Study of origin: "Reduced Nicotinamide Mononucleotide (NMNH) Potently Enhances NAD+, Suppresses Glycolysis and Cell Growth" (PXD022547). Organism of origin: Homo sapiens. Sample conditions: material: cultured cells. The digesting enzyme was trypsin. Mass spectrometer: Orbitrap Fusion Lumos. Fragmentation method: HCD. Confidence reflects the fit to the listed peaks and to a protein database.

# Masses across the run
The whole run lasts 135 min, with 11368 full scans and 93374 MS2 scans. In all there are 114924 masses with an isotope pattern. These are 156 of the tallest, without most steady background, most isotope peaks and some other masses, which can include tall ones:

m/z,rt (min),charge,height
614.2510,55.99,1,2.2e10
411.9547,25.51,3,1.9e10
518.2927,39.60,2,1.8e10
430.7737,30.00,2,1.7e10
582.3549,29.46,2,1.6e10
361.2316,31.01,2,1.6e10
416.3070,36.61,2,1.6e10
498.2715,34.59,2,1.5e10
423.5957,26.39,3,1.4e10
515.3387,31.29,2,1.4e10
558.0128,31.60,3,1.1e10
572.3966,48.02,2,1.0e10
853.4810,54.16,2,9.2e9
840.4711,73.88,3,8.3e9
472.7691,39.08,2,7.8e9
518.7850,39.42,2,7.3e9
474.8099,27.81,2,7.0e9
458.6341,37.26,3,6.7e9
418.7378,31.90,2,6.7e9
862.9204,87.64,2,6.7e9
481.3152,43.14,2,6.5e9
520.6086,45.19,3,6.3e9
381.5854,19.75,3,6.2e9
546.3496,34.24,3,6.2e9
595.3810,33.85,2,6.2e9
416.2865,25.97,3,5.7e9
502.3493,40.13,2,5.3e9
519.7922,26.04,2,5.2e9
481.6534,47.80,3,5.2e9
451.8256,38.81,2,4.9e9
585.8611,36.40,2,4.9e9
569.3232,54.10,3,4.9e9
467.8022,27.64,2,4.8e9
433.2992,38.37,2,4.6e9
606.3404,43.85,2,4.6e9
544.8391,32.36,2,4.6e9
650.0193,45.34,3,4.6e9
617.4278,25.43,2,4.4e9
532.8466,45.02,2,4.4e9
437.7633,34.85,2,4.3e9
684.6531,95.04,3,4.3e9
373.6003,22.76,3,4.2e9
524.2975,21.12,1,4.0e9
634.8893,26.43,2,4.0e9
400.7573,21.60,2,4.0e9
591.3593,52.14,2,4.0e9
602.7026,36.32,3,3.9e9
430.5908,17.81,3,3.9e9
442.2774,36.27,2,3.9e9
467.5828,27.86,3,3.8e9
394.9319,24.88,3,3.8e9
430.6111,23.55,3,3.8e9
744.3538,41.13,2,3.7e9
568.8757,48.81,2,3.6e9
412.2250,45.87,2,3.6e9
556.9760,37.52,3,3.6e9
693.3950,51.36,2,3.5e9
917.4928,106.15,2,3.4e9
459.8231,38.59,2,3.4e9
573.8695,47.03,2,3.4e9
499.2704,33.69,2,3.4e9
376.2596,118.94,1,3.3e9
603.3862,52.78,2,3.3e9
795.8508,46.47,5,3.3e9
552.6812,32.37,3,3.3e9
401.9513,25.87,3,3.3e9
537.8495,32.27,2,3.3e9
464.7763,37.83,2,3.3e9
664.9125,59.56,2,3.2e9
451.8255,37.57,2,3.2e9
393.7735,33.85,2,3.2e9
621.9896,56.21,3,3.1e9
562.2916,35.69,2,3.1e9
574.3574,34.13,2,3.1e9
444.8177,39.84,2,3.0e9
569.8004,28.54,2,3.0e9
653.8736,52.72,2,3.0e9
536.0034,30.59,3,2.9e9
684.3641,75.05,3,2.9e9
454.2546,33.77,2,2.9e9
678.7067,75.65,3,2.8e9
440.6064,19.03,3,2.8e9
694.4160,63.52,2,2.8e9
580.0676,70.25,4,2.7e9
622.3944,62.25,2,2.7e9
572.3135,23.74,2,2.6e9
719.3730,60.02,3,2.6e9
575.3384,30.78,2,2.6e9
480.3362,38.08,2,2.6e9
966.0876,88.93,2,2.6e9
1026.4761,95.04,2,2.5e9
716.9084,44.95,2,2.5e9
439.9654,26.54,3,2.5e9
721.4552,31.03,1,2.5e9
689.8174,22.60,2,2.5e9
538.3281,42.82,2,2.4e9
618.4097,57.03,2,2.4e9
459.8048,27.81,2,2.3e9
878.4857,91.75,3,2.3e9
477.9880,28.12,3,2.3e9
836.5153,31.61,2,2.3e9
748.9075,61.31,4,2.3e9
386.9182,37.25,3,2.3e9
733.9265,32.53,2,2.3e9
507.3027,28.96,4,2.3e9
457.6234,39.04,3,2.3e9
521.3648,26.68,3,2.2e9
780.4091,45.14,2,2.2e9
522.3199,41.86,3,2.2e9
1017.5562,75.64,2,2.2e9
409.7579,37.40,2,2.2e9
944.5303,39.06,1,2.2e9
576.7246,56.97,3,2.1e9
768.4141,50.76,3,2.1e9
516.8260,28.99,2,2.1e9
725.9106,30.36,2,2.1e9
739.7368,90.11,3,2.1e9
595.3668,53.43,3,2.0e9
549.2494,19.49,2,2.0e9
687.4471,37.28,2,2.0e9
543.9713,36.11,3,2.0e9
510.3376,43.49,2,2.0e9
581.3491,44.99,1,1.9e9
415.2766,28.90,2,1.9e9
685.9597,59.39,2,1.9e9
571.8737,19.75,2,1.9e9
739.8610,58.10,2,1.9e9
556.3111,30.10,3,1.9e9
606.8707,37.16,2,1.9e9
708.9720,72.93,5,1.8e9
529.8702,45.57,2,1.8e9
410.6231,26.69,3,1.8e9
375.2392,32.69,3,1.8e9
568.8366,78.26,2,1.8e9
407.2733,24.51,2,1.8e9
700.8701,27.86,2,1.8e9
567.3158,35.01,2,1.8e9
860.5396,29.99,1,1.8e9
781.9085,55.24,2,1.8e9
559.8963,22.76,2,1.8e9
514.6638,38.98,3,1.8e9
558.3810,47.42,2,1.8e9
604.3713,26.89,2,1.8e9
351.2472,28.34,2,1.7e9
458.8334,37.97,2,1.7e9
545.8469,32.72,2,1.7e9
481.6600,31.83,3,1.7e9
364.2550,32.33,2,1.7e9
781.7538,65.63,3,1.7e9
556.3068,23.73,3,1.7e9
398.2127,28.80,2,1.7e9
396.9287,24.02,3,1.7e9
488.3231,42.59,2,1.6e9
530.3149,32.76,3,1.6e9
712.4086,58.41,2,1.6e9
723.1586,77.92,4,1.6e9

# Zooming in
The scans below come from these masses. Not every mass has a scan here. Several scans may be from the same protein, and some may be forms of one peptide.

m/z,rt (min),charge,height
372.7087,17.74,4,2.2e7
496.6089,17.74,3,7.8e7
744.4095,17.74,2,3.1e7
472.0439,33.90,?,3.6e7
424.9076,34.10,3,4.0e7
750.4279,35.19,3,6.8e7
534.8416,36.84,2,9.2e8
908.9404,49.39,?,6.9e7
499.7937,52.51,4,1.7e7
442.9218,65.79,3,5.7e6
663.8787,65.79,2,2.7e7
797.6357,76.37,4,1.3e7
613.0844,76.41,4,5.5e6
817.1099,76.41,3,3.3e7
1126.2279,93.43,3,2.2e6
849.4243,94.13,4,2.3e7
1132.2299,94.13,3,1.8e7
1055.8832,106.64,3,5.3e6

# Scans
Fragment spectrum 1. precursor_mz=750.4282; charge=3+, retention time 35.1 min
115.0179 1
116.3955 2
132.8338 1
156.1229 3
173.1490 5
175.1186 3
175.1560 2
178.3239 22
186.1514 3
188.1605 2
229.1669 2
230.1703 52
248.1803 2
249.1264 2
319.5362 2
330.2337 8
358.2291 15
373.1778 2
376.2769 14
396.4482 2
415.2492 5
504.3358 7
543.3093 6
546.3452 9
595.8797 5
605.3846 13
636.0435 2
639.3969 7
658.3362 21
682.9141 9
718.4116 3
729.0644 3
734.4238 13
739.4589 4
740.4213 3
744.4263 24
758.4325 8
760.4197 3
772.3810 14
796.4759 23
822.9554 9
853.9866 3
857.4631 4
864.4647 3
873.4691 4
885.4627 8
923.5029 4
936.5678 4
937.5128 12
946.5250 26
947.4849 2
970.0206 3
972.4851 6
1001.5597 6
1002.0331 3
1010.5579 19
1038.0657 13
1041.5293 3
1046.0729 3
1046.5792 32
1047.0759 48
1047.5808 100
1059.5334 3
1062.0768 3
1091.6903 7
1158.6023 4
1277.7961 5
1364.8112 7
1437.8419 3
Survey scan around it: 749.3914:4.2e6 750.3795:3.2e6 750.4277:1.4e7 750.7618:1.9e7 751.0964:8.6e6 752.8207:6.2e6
Labelled peaks: intact tag (230.17) | y13 2+ (946.53) | prec-H2O 3+ (744.43) | y10 2+ (796.48) | b4 (658.34) | b1 (358.23) | y1 (376.28) | b5 (772.38) | y4 (734.42) | y3 (605.38) | b13 2+ (937.51) | b11 2+ (822.96) | y8 2+ (682.91) | y5 2+ (546.35) | a1 (330.23) | b10 2+ (758.43) | b6 (885.46) | y5 (1091.69) | y7 2+ (639.40) | y2 (504.34) | y8 (1364.81) | b3 (543.31) | b7 (972.49) | y6 2+ (595.88) | b2 (415.25) | y7 (1277.80) | y9 2+ (739.46) | b12 2+ (873.47) | b9 (1158.60) | y11 2+ (853.99) | b8-H2O (1041.53) | b12-H2O 2+ (864.46) | b8 (1059.53)
Suggested sequence: (+229.16)-QGQDNLSSVK(+229.16)ETQK(+229.16) (confident, 99%)

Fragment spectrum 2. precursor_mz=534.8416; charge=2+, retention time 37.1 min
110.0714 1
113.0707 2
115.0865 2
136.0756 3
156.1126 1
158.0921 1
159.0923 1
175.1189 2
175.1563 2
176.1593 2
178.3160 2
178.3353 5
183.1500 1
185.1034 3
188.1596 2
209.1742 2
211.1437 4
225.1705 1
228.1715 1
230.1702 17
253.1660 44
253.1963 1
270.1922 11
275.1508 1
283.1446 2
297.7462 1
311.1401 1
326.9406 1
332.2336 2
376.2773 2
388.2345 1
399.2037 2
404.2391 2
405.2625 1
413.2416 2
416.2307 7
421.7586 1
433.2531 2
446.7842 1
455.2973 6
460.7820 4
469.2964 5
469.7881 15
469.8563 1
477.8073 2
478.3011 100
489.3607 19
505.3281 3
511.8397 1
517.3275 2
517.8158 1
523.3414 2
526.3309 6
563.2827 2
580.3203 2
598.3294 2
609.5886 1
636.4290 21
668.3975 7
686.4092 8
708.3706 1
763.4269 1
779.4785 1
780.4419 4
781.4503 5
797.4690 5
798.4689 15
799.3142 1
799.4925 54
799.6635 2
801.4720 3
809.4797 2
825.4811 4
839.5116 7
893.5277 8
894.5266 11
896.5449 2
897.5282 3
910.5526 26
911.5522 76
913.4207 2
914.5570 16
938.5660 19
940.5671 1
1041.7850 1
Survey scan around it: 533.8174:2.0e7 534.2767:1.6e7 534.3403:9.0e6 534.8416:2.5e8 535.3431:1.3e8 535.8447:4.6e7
Labelled peaks: no ion series assigned
Suggested sequence: unassigned

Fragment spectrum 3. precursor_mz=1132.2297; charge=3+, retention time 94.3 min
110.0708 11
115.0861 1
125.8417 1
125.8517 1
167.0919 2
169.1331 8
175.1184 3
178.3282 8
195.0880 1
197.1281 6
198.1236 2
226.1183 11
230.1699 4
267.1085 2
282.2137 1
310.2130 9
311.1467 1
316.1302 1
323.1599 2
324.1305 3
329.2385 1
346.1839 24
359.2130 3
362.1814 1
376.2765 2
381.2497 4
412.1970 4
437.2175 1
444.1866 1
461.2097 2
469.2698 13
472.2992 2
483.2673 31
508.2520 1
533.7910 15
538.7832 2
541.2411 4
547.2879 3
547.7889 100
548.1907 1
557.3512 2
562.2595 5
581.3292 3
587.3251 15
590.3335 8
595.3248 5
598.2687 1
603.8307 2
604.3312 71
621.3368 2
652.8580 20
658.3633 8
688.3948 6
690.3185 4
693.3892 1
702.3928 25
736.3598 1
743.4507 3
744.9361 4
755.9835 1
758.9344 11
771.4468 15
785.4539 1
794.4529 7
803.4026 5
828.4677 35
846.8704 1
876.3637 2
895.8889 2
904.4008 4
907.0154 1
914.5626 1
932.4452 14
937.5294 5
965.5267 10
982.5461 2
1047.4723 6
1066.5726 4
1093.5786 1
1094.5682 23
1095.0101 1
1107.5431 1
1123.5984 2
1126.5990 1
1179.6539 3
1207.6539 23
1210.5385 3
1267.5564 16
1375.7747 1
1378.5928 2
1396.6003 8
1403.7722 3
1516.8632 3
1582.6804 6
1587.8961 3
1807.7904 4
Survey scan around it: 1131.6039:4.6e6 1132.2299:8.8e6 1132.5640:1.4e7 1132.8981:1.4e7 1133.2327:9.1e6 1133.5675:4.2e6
Labelled peaks: b8 2+ (547.79) | b9 2+ (604.33) | b6 (828.47) | b7 2+ (483.27) | b11 2+ (702.39) | y3 (346.18) | b8 (1094.57) | b9 (1207.65) | b10 2+ (652.86) | y11 (1267.56) | b3 (587.33) | b5 (771.45) | y8 (932.45) | H immonium (110.07) | b12 2+ (758.93) | int(PQ) (226.12) | b7 (965.53) | int(LPV) (310.21) | b4 (658.36) | int(PV-CO) (169.13) | y12 (1396.60) | b13 2+ (794.45) | int(PV) (197.13) | y13 (1582.68) | y9 (1047.47) | y7 (803.40) | b9-H2O 2+ (595.32) | y5 (562.26) | a7 (937.53) | y15 2+ (904.40) | int(PVLA) (381.25) | intact tag (230.17) | int(PQWE) (541.24) | a8 (1066.57) | y15 (1807.79) | y6 (690.32) | int(PQW) (412.20) | b11 (1403.77) | b13 (1587.90) | y10 (1210.54) | b12 (1516.86) | y1 (175.12) | a5 (743.45) | b1 (359.21) | int(GHE) (324.13) | a9 (1179.65) | b8-H2O 2+ (538.78) | int(GH-CO) (167.09) | y4 (461.21) | int(PQ-CO) (198.12) | int(HE) (267.11) | y12-H2O (1378.59) | b2 (472.30) | y15-NH3 2+ (895.89) | b11-H2O 2+ (693.39) | int(GH) (195.09) | b15 2+ (907.02) | a11 (1375.77) | int(LGHE) (437.22) | y14-H2O 2+ (846.87) | y4-NH3 (444.19) | b13-H2O 2+ (785.45) | int(WE) (316.13)
Suggested sequence: (+229.16)-ELDALGHELPVLAPQWEGYDELQTDGNR (confident, 99%)

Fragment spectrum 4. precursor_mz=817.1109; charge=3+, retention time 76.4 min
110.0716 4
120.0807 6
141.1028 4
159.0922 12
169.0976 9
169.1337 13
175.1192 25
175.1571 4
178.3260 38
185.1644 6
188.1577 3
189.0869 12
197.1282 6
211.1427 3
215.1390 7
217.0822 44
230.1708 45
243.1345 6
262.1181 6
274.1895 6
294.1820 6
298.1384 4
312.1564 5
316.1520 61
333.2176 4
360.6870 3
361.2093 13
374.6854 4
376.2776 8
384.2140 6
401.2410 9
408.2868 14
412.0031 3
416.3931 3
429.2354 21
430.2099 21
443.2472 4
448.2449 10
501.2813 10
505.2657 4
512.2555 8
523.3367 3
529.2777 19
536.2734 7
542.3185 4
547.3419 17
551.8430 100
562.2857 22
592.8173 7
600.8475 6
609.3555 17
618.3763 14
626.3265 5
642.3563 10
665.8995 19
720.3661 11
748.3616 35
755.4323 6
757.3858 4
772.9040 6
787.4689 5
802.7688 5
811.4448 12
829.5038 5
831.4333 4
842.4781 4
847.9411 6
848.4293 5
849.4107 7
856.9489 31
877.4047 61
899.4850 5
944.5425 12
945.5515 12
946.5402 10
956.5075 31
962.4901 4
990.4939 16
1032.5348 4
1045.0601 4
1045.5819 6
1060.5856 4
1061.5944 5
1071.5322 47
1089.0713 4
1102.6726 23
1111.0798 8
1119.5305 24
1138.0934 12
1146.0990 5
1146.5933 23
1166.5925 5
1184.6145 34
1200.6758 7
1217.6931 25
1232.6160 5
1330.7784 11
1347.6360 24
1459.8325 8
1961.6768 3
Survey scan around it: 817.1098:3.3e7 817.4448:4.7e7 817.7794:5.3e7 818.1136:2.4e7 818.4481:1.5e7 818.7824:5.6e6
Labelled peaks: y8 2+ (551.84) | b6 (877.40) | intact tag (230.17) | b5 (748.36) | y1 (175.12) | y9 (1217.69) | b8 (1119.53) | b10 (1347.64) | y8 (1102.67) | b4 (562.29) | y10 2+ (665.90) | y9 2+ (609.36) | b7 (990.49) | y5 2+ (408.29) | b1 (361.21) | W immonium (159.09) | prec-NH3 3+ (811.44) | b17 2+ (1138.09) | a5 (720.37) | y10 (1330.78) | b2 (448.24) | y11 (1459.83) | a6 (849.41) | y9-NH3 (1200.68) | y9-NH3 2+ (600.85) | y2 (274.19) | b9 (1232.62) | a1 (333.22) | y13-H2O 2+ (842.48) | a7 (962.49) | y17 2+ (1045.06) | b3 (505.27) | y7 2+ (523.34)
Suggested sequence: (+229.16)-MSGGWELELN(+0.98)GTEAK(+229.16)LVR (confident, 99%)

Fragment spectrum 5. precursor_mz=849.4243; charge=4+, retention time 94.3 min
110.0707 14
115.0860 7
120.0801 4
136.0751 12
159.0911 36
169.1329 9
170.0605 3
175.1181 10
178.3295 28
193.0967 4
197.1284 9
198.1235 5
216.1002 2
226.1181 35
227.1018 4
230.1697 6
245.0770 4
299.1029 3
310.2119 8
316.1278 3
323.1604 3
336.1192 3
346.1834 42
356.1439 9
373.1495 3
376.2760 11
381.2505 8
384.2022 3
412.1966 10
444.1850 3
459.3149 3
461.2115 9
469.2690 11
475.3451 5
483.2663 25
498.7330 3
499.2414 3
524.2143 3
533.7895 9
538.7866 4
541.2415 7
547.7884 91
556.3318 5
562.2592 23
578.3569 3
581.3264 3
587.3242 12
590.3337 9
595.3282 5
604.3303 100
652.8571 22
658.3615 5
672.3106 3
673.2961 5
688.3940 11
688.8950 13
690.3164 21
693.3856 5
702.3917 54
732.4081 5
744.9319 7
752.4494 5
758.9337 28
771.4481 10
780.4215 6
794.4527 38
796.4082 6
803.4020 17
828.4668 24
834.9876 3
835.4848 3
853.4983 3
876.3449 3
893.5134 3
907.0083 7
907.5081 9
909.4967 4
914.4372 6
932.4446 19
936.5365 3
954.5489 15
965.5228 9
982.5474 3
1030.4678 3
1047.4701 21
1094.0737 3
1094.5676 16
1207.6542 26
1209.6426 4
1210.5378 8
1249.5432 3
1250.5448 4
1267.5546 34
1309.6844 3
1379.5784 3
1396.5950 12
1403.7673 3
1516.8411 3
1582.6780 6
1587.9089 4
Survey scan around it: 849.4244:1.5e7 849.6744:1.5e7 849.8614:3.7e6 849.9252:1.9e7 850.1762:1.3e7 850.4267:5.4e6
The same neutral mass as scan 3, in a different charge state and at about the same time. The peaks in common include that scan's y6, y7, y8, y9, y10, y11, y12 and y13.
Labelled peaks: b9 2+ (604.33) | b8 2+ (547.79) | b11 2+ (702.39) | y3 (346.18) | b13 2+ (794.45) | W immonium (159.09) | int(PQ) (226.12) | y11 (1267.55) | b12 2+ (758.93) | b9 (1207.65) | b7 2+ (483.27) | b6 (828.47) | y5 (562.26) | b10 2+ (652.86) | y6 (690.32) | y9 (1047.47) | y8 (932.44) | y7 (803.40) | b8 (1094.57) | H immonium (110.07) | y12 (1396.60) | b3 (587.32) | Y immonium (136.08) | b5 (771.45) | int(PQW) (412.20) | y1 (175.12) | y4 (461.21) | int(PV) (197.13) | b15 2+ isotope (907.51) | b7 (965.52) | int(PV-CO) (169.13) | int(LPV) (310.21) | int(PVLA) (381.25) | y10 (1210.54) | int(PQWE) (541.24) | b15 2+ (907.01) | intact tag (230.17) | y13 (1582.68) | y8-H2O (914.44) | b9-H2O 2+ (595.33) | b4 (658.36) | y6-NH3 (673.30) | b11-H2O 2+ (693.39) | int(PQ-CO) (198.12) | b13 (1587.91) | int(DE) (245.08) | y11-H2O isotope (1250.54) | b8-H2O 2+ (538.79) | int(GYD) (336.12) | y4-NH3 (444.19) | y11-H2O (1249.54) | int(WE) (316.13) | int(WEG) (373.15) | y6-H2O (672.31) | b11 (1403.77) | y12-NH3 (1379.58)
Suggested sequence: (+229.16)-ELDALGHELPVLAPQWEGYDELQTDGNR (confident, 99%)

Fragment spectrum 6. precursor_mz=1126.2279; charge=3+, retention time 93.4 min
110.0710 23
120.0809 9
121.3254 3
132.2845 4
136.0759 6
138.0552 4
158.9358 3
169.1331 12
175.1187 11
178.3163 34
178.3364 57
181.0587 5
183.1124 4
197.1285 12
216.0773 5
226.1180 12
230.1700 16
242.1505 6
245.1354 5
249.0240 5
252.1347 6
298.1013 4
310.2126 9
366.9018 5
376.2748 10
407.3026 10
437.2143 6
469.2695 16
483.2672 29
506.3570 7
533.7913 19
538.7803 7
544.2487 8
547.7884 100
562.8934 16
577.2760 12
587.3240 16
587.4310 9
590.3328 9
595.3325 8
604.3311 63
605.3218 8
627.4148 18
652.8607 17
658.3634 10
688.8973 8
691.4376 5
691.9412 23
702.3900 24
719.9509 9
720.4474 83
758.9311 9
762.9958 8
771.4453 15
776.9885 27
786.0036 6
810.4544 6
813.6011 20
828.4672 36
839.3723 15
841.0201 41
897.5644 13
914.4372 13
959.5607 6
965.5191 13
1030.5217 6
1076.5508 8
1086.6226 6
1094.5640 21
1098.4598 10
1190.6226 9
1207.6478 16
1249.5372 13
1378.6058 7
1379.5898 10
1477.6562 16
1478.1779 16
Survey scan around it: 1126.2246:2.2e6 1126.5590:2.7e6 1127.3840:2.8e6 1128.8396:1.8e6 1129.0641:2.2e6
Against scan 3, the neutral mass is about 18.01 Da lighter. Shared peaks include that scan's b8, b8 2+, b9, b9 2+, b10 2+, b11 2+, b12 2+ and y1. Shifted by that mass: scan 3's y5 to 544.25, y8 to 914.44, y11 to 1249.54, y12 to 1378.61.
Labelled peaks: b8 2+ (547.79) | b9 2+ (604.33) | b6 (828.47) | b7 2+ (483.27) | b11 2+ (702.39) | H immonium (110.07) | b8 (1094.56) | b10 2+ (652.86) | b9 (1207.65) | b3 (587.32) | intact tag (230.17) | b5 (771.45) | b7 (965.52) | y8 (914.44) | y11 (1249.54) | int(PV-CO) (169.13) | int(PV) (197.13) | int(PQ) (226.12) | y1 (175.12) | b4 (658.36) | int(LPV) (310.21) | b12 2+ (758.93) | b9-H2O 2+ (595.33) | y5 (544.25) | b8-H2O (1076.55) | y12 (1378.61) | b8-H2O 2+ (538.78) | int(LGHE) (437.21) | Y immonium (136.08) | int(LQ) (242.15) | b6-H2O (810.45)
Suggested sequence: (+229.16)-ELDALGHELPVLAPQWEGYDELQTD(-18.01)GNR (tentative, 55%) / (+229.16)-ELDALGHELPVLAPQWEGYDELQT(-18.01)DGNR (doubtful, 30%)
The fragments leave the site open.

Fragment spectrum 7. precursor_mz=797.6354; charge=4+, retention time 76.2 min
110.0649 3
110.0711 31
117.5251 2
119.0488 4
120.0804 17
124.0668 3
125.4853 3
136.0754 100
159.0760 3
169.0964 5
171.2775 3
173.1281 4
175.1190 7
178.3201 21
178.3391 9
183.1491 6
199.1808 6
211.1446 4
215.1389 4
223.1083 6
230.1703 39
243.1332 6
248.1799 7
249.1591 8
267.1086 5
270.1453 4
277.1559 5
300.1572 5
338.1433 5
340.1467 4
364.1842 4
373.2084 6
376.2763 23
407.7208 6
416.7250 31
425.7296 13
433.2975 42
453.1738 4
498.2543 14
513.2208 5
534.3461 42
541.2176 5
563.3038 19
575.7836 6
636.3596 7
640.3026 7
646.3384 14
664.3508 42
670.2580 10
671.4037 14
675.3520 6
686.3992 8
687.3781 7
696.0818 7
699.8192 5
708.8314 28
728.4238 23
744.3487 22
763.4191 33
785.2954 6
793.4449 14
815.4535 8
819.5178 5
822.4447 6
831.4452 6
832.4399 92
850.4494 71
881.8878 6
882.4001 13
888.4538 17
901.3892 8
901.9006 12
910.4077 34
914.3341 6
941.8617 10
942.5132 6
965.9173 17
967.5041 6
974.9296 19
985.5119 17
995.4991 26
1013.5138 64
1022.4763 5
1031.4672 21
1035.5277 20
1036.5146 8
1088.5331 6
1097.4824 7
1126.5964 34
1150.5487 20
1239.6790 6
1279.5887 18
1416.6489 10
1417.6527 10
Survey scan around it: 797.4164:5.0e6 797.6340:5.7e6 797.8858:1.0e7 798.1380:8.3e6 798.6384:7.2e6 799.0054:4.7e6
Labelled peaks: Y immonium (136.08) | b6-H2O (832.44) | b6 (850.45) | b7 (1013.51) | y3 (534.35) | b4 (664.35) | y2 (433.30) | intact tag (230.17) | b8 (1126.60) | y15 2+ (910.41) | b5 (763.42) | H immonium (110.07) | y10 2+ (708.83) | b7-H2O (995.50) | y1 (376.28) | y5 (728.42) | y11 2+ (744.35) | y17 2+ (1031.47) | y7 (1035.53) | y8 (1150.55) | b3 (563.30) | y16 2+ (974.93) | y9 (1279.59) | F immonium (120.08) | y16-H2O 2+ (965.92) | y6 (888.45) | y4 (671.40) | b4-H2O (646.34) | y15-NH3 2+ (901.90) | y10 isotope (1417.65) | y10 (1416.65) | int(YL-CO) (249.16) | y9 2+ (640.30) | a4 (636.36) | y14 2+ (881.89) | y8 2+ (575.78) | b9 (1239.68) | int(LE) (243.13) | y17-H2O 2+ (1022.48) | y10-H2O 2+ (699.82) | int(LEG) (300.16) | int(HE) (267.11) | int(YL) (277.16) | int(AHE) (338.14) | int(SYL) (364.18) | int(AHED) (453.17) | int(LE-CO) (215.14) | int(MAH) (340.15) | int(TG) (159.08)
Suggested sequence: (+229.16)-GFETVSYLLEGGSMAHEDFC(+57.02)GHTGK(+229.16) (confident, 99%)

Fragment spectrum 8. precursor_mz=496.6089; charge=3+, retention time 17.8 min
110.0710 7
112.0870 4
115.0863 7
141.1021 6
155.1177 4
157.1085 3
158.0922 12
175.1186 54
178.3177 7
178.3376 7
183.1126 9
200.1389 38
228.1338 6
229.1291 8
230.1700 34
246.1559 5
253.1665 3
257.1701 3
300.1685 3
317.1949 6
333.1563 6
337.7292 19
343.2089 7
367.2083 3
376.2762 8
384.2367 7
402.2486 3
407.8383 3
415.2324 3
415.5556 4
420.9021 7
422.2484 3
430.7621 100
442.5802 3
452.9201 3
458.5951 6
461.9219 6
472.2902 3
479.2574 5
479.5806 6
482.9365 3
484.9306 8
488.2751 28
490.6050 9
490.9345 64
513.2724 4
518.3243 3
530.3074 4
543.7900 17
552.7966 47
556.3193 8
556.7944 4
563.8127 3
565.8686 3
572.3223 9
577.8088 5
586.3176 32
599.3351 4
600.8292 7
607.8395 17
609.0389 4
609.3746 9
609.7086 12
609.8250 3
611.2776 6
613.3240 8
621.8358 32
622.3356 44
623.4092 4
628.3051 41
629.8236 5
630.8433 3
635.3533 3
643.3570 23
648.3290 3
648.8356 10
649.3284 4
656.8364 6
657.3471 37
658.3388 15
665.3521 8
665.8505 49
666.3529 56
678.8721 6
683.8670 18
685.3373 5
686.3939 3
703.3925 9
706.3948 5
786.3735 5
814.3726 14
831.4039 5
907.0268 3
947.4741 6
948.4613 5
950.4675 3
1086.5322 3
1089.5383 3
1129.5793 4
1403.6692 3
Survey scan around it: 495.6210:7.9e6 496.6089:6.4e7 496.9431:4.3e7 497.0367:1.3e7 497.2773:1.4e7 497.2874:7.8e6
Labelled peaks: y6 2+ (430.76) | prec-NH3 3+ (490.93) | y1 (175.12) | y8 2+ (552.80) | y9-NH3 2+ (622.34) | b5 (628.31) | a2 (200.14) | b10 2+ (657.35) | intact tag (230.17) | b8 2+ (586.32) | b9 2+ (621.84) | y7 2+ (488.28) | y4 2+ (337.73) | y8-H2O 2+ (543.79) | b7 (814.37) | y1-NH3 (158.09) | b10-NH3 2+ (648.84) | prec-H2O 3+ (490.61) | b9-NH3 2+ (613.32) | y2-NH3 (229.13) | b3 (384.24) | y9 3+ (420.90) | y10 3+ (458.60) | b5-NH3 (611.28) | y3 (317.19) | y10-NH3 2+ (678.87) | b2 (228.13) | a7 (786.37) | y2 (246.16) | b6 (685.34) | b8-NH3 2+ (577.81) | R-NH3 immonium (112.09) | b4 (513.27) | y3-NH3 (300.17) | y1-H2O (157.11) | y9 2+ (630.84) | y6-NH3 2+ (422.25) | b3-NH3 (367.21) | y5 2+ (402.25)
Suggested sequence: NLREDGEK(+229.16)AAR (confident, 99%)

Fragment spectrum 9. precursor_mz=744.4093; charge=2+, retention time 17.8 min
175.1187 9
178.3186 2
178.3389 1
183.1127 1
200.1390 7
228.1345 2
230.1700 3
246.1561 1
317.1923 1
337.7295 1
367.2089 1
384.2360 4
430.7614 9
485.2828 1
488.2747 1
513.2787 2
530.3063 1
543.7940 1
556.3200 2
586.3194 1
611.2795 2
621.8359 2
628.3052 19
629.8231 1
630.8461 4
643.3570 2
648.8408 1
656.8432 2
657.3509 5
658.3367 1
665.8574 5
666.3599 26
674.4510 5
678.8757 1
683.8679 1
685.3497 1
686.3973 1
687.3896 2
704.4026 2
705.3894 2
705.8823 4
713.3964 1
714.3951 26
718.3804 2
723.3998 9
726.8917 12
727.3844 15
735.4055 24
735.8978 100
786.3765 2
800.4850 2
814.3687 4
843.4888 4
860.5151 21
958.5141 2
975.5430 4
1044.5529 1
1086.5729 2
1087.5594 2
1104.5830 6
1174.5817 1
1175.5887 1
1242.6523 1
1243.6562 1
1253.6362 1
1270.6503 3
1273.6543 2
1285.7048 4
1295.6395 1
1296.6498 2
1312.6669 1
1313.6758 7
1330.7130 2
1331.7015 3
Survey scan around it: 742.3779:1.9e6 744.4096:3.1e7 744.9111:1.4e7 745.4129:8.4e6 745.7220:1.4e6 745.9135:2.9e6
Same neutral mass as scan 8, at another charge and at about the same time. Recurring here: scan 8's b9 2+, b10 2+, y1, y2, y3, y6 2+, y7 2+ and y9 2+.
Labelled peaks: prec-NH3 2+ (735.90) | prec-H2O 2+ (735.41) | y6 (860.52) | b5 (628.31) | y6 2+ (430.76) | y1 (175.12) | a2 (200.14) | y8 (1104.58) | y4 (674.45) | b10 2+ (657.35) | b7 (814.37) | b3 (384.24) | y6-NH3 (843.49) | y9 2+ (630.85) | y7 (975.54) | intact tag (230.17) | y10 2+ (687.39) | b9 2+ (621.84) | b5-NH3 (611.28) | y8-H2O (1086.57) | y7-NH3 (958.51) | y8-NH3 (1087.56) | b4 (513.28) | a7 (786.38) | b2 (228.13) | b10-NH3 2+ (648.84) | b3-NH3 (367.21) | a4 (485.28) | y9-NH3 (1243.66) | y3 (317.19) | y2 (246.16) | y7 2+ (488.27) | b8 2+ (586.32) | y8-H2O 2+ (543.79) | y10-NH3 2+ (678.88)
Suggested sequence: NLREDGEK(+229.16)AAR (confident, 99%)

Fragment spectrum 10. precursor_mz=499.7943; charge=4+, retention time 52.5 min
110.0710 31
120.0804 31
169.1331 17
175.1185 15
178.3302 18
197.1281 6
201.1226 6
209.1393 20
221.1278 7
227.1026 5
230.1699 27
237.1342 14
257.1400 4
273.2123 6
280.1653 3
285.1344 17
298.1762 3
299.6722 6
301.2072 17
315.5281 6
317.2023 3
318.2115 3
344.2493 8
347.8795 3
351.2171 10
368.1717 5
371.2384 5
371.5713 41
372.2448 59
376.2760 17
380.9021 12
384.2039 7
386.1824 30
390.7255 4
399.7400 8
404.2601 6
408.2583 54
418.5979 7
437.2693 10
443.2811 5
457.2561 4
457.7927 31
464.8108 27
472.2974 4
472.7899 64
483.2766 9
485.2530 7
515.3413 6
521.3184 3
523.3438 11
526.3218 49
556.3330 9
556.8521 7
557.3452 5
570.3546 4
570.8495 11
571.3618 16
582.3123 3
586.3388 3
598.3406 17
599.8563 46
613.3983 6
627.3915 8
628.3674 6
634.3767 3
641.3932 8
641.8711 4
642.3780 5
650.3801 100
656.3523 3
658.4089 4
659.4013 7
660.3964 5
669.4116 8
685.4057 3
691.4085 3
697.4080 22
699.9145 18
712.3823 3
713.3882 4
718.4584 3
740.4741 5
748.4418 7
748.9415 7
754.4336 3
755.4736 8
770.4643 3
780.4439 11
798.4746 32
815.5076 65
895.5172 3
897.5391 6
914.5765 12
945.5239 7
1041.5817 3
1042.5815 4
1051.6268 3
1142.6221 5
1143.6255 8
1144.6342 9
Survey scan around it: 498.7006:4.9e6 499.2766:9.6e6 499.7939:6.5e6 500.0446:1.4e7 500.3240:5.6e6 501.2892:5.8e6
Labelled peaks: y8 2+ (650.38) | y4 (815.51) | b2 (372.24) | y4 2+ (408.26) | y6 2+ (526.32) | y7 2+ (599.86) | y5 2+ (457.79) | H immonium (110.07) | F immonium (120.08) | int(TFH) (386.18) | intact tag (230.17) | b5 (697.41) | int(HV-CO) (209.14) | y9 2+ (699.91) | b4 (598.34) | b1 (301.21) | int(PV-CO) (169.13) | int(FH) (285.13) | y1 (175.12) | int(HV) (237.13) | y5 (914.58) | b6-H2O (780.44) | y6 3+ (351.22) | b3-H2O (483.28) | int(PWK(+229.16)) (641.39) | a5 (669.41) | a2 (344.25) | int(FHV) (384.20) | y10 2+ isotope (748.94) | int(VTFH) (485.25) | y10 2+ (748.44) | b7 (945.52) | int(VT) (201.12) | int(PV) (197.13) | a1 (273.21) | int(EP) (227.10) | y8-NH3 2+ isotope (642.38) | int(TFH-H2O) (368.17) | y8-NH3 2+ (641.87) | int(FH-CO) (257.14) | int(PVT) (298.18) | int(PVT-H2O) (280.17) | y6 (1051.63) | y3 (718.46)
Suggested sequence: (+229.16)-AAEPVTFHVPWK(+229.16)R (confident, 99%)

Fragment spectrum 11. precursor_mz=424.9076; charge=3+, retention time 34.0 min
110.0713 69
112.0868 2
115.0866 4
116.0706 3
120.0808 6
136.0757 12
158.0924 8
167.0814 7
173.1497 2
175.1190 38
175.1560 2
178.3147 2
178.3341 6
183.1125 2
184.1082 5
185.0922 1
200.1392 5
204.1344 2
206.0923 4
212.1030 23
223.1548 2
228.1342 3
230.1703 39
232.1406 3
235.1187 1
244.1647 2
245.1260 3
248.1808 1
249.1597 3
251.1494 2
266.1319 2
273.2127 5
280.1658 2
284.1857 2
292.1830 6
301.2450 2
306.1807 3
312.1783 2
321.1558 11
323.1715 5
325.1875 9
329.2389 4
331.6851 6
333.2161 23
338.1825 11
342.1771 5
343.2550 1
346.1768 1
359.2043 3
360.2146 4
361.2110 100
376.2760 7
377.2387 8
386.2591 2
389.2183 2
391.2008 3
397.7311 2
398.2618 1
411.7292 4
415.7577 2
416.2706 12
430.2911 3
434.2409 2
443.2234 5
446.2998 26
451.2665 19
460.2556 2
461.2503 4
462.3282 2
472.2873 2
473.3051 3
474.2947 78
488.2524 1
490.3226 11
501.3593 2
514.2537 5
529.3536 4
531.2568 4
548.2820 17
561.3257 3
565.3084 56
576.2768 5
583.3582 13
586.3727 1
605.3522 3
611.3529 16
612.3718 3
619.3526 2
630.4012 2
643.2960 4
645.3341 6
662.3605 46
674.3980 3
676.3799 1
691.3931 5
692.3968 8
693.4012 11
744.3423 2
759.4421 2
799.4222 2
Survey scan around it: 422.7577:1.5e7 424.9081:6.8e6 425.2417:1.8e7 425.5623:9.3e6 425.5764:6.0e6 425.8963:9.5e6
Labelled peaks: b1 (361.21) | b2 (474.29) | H immonium (110.07) | y4 (565.31) | y5 (662.36) | intact tag (230.17) | y1 (175.12) | a2 (446.30) | int(PN) (212.10) | a1 (333.22) | y3 (451.27) | y4-NH3 (548.28) | b3 (611.35) | a3 (583.36) | Y immonium (136.08) | y2-NH3 (321.16) | y2 (338.18) | int(PNL) (325.19) | y1-NH3 (158.09) | y5 2+ (331.69) | y5-NH3 (645.33) | int(NL-CO) (200.14) | int(PN-CO) (184.11) | y5-NH3 2+ (323.17) | b5 2+ (411.73) | int(NL) (228.13) | int(NLY) (391.20) | b3 2+ (306.18) | y3-NH3 (434.24) | R-NH3 immonium (112.09) | y6 (799.42) | int(IH-CO) (223.15) | int(IH) (251.15) | int(HP) (235.12) | int(PNLY) (488.25)
Suggested sequence: (+229.16)-MIHPNLYR (confident, 99%)

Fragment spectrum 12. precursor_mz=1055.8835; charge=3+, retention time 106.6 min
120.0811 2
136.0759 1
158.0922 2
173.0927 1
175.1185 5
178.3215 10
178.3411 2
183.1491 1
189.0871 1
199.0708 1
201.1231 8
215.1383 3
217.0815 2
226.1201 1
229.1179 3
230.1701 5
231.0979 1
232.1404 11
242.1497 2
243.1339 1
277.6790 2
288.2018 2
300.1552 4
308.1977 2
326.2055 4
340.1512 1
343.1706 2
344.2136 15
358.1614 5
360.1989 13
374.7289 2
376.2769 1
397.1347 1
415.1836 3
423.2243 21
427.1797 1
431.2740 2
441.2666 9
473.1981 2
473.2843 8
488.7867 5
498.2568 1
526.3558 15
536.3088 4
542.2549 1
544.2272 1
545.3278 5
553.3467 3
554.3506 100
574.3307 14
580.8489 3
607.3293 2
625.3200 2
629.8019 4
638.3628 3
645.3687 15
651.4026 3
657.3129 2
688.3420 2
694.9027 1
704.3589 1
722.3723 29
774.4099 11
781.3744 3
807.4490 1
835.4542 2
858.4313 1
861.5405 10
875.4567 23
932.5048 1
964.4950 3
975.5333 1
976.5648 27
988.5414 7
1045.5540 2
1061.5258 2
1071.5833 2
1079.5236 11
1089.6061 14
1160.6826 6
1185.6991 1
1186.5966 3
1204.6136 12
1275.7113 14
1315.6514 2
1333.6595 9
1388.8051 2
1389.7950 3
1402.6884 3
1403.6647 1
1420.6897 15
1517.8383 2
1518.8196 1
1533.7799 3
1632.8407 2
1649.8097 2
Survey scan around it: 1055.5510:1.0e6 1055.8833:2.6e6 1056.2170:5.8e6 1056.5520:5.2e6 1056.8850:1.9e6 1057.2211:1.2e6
Labelled peaks: b3 (554.35) | b7 (976.56) | y8 (875.46) | int(PPID) (423.22) | b1 (344.21) | a3 (526.36) | y6 (645.37) | y13 (1420.69) | b10 (1275.71) | y5 (574.33) | y3 (360.20) | y11 (1204.61) | y2 (232.14) | y7 (774.41) | b6 (861.54) | b2 (441.27) | y12 (1333.66) | y4 (473.28) | int(LS) (201.12) | y9 (988.54) | b9 (1160.68) | y1 (175.12) | intact tag (230.17) | int(DIE) (358.16) | int(PPIDL) (536.31) | int(DLA) (300.16) | y14 (1533.78) | y13-H2O (1402.69) | int(ID) (229.12) | int(DLAD) (415.18) | b4 (651.40) | int(TL) (215.14) | y11-H2O (1186.60) | b11 (1388.81) | y3-NH3 (343.17) | int(SE) (217.08) | y12-H2O (1315.65) | y1-NH3 (158.09) | int(PIDLAD) (625.32) | int(LQ) (242.15) | b12 (1517.84) | y10-H2O (1071.58) | int(PLP) (308.20) | y13-NH3 (1403.66) | int(TE) (231.10) | y8-NH3 (858.43) | int(IE) (243.13) | int(AT) (173.09) | int(DIE-H2O) (340.15) | int(SE-H2O) (199.07) | int(SE-CO) (189.09)
Suggested sequence: (+229.16)-NPLPPIDLADIEDLSEDTLTEATLQGR (confident, 99%)

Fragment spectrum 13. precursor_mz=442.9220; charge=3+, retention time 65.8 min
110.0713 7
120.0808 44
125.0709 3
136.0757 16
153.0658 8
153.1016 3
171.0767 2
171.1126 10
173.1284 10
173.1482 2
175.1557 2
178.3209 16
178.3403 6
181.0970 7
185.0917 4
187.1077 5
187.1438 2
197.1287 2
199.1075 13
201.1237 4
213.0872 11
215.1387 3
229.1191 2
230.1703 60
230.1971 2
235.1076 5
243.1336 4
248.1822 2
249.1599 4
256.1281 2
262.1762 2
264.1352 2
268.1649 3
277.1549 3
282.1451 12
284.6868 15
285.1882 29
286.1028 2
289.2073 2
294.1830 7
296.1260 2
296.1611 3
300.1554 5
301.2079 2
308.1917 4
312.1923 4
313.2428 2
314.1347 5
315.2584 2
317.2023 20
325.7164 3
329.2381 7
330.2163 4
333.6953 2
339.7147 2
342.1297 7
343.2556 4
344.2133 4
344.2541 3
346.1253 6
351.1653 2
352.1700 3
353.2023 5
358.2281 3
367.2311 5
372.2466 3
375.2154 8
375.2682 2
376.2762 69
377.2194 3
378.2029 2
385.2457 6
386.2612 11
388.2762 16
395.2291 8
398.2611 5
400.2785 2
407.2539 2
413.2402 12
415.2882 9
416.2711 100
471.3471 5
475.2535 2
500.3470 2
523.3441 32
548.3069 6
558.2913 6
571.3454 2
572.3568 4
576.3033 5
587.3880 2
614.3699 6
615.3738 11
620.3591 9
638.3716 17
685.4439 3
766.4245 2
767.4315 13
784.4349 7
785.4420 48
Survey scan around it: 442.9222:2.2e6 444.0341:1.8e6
Labelled peaks: y1 (376.28) | intact tag (230.17) | F immonium (120.08) | y2 (523.34) | y3 (638.37) | Y immonium (136.08) | b2 (199.11) | b3-H2O (282.15) | b4 (413.24) | a2 (171.11) | y3-H2O (620.36) | b4-H2O (395.23) | b2-H2O (181.10) | int(PTL-H2O) (294.18) | b5-H2O (558.29) | a4 (385.25) | a5 (548.31) | b3 (300.16) | b5 (576.30) | int(PTL) (312.19) | int(PTLY) (475.25) | y2 2+ (262.18) | int(TLY) (378.20)
Suggested sequence: TPTLYLDFK(+229.16) (confident, 99%)

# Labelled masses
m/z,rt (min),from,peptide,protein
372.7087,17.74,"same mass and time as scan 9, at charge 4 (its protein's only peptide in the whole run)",NLREDGEK(+229.16)AAR,GNAI1 (or a close relative) (rests on one peptide)
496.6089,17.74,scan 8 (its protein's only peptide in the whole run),NLREDGEK(+229.16)AAR,GNAI1 (or a close relative) (rests on one peptide)
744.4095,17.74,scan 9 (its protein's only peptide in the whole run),NLREDGEK(+229.16)AAR,GNAI1 (or a close relative) (rests on one peptide)
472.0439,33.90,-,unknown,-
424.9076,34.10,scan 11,(+229.16)-MIHPNLYR,SEC24B
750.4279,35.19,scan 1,(+229.16)-QGQDNLSSVK(+229.16)ETQK(+229.16),ERP29
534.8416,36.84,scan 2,unknown,-
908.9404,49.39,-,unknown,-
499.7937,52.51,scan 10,(+229.16)-AAEPVTFHVPWK(+229.16)R,C9orf40
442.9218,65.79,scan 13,TPTLYLDFK(+229.16),PIR
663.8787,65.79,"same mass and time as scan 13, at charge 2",TPTLYLDFK(+229.16),PIR
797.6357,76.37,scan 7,(+229.16)-GFETVSYLLEGGSMAHEDFC(+57.02)GHTGK(+229.16),PIR
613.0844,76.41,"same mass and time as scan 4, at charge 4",(+229.16)-MSGGWELELN(+0.98)GTEAK(+229.16)LVR,C1QBP
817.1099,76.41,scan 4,(+229.16)-MSGGWELELN(+0.98)GTEAK(+229.16)LVR,C1QBP
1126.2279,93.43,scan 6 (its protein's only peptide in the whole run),(+229.16)-ELDALGHELPVLAPQWEGYDELQTD(-18.01)GNR (site uncertain),BID (rests on one peptide)
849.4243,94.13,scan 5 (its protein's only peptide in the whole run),(+229.16)-ELDALGHELPVLAPQWEGYDELQTDGNR,BID (rests on one peptide)
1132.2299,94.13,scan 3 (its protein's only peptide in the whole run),(+229.16)-ELDALGHELPVLAPQWEGYDELQTDGNR,BID (rests on one peptide)
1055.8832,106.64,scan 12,(+229.16)-NPLPPIDLADIEDLSEDTLTEATLQGR,C9orf40

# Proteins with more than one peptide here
- Scans 7 and 13: 2 peptides of Pirin (PIR, O00625). These scans cover residues 60-84 and 167-175 of its 290 residues.
- Scans 10 and 12: 2 peptides of Uncharacterized protein C9orf40 (C9orf40, Q8IXQ3). These scans cover residues 6-18 and 158-184 of its 194 residues.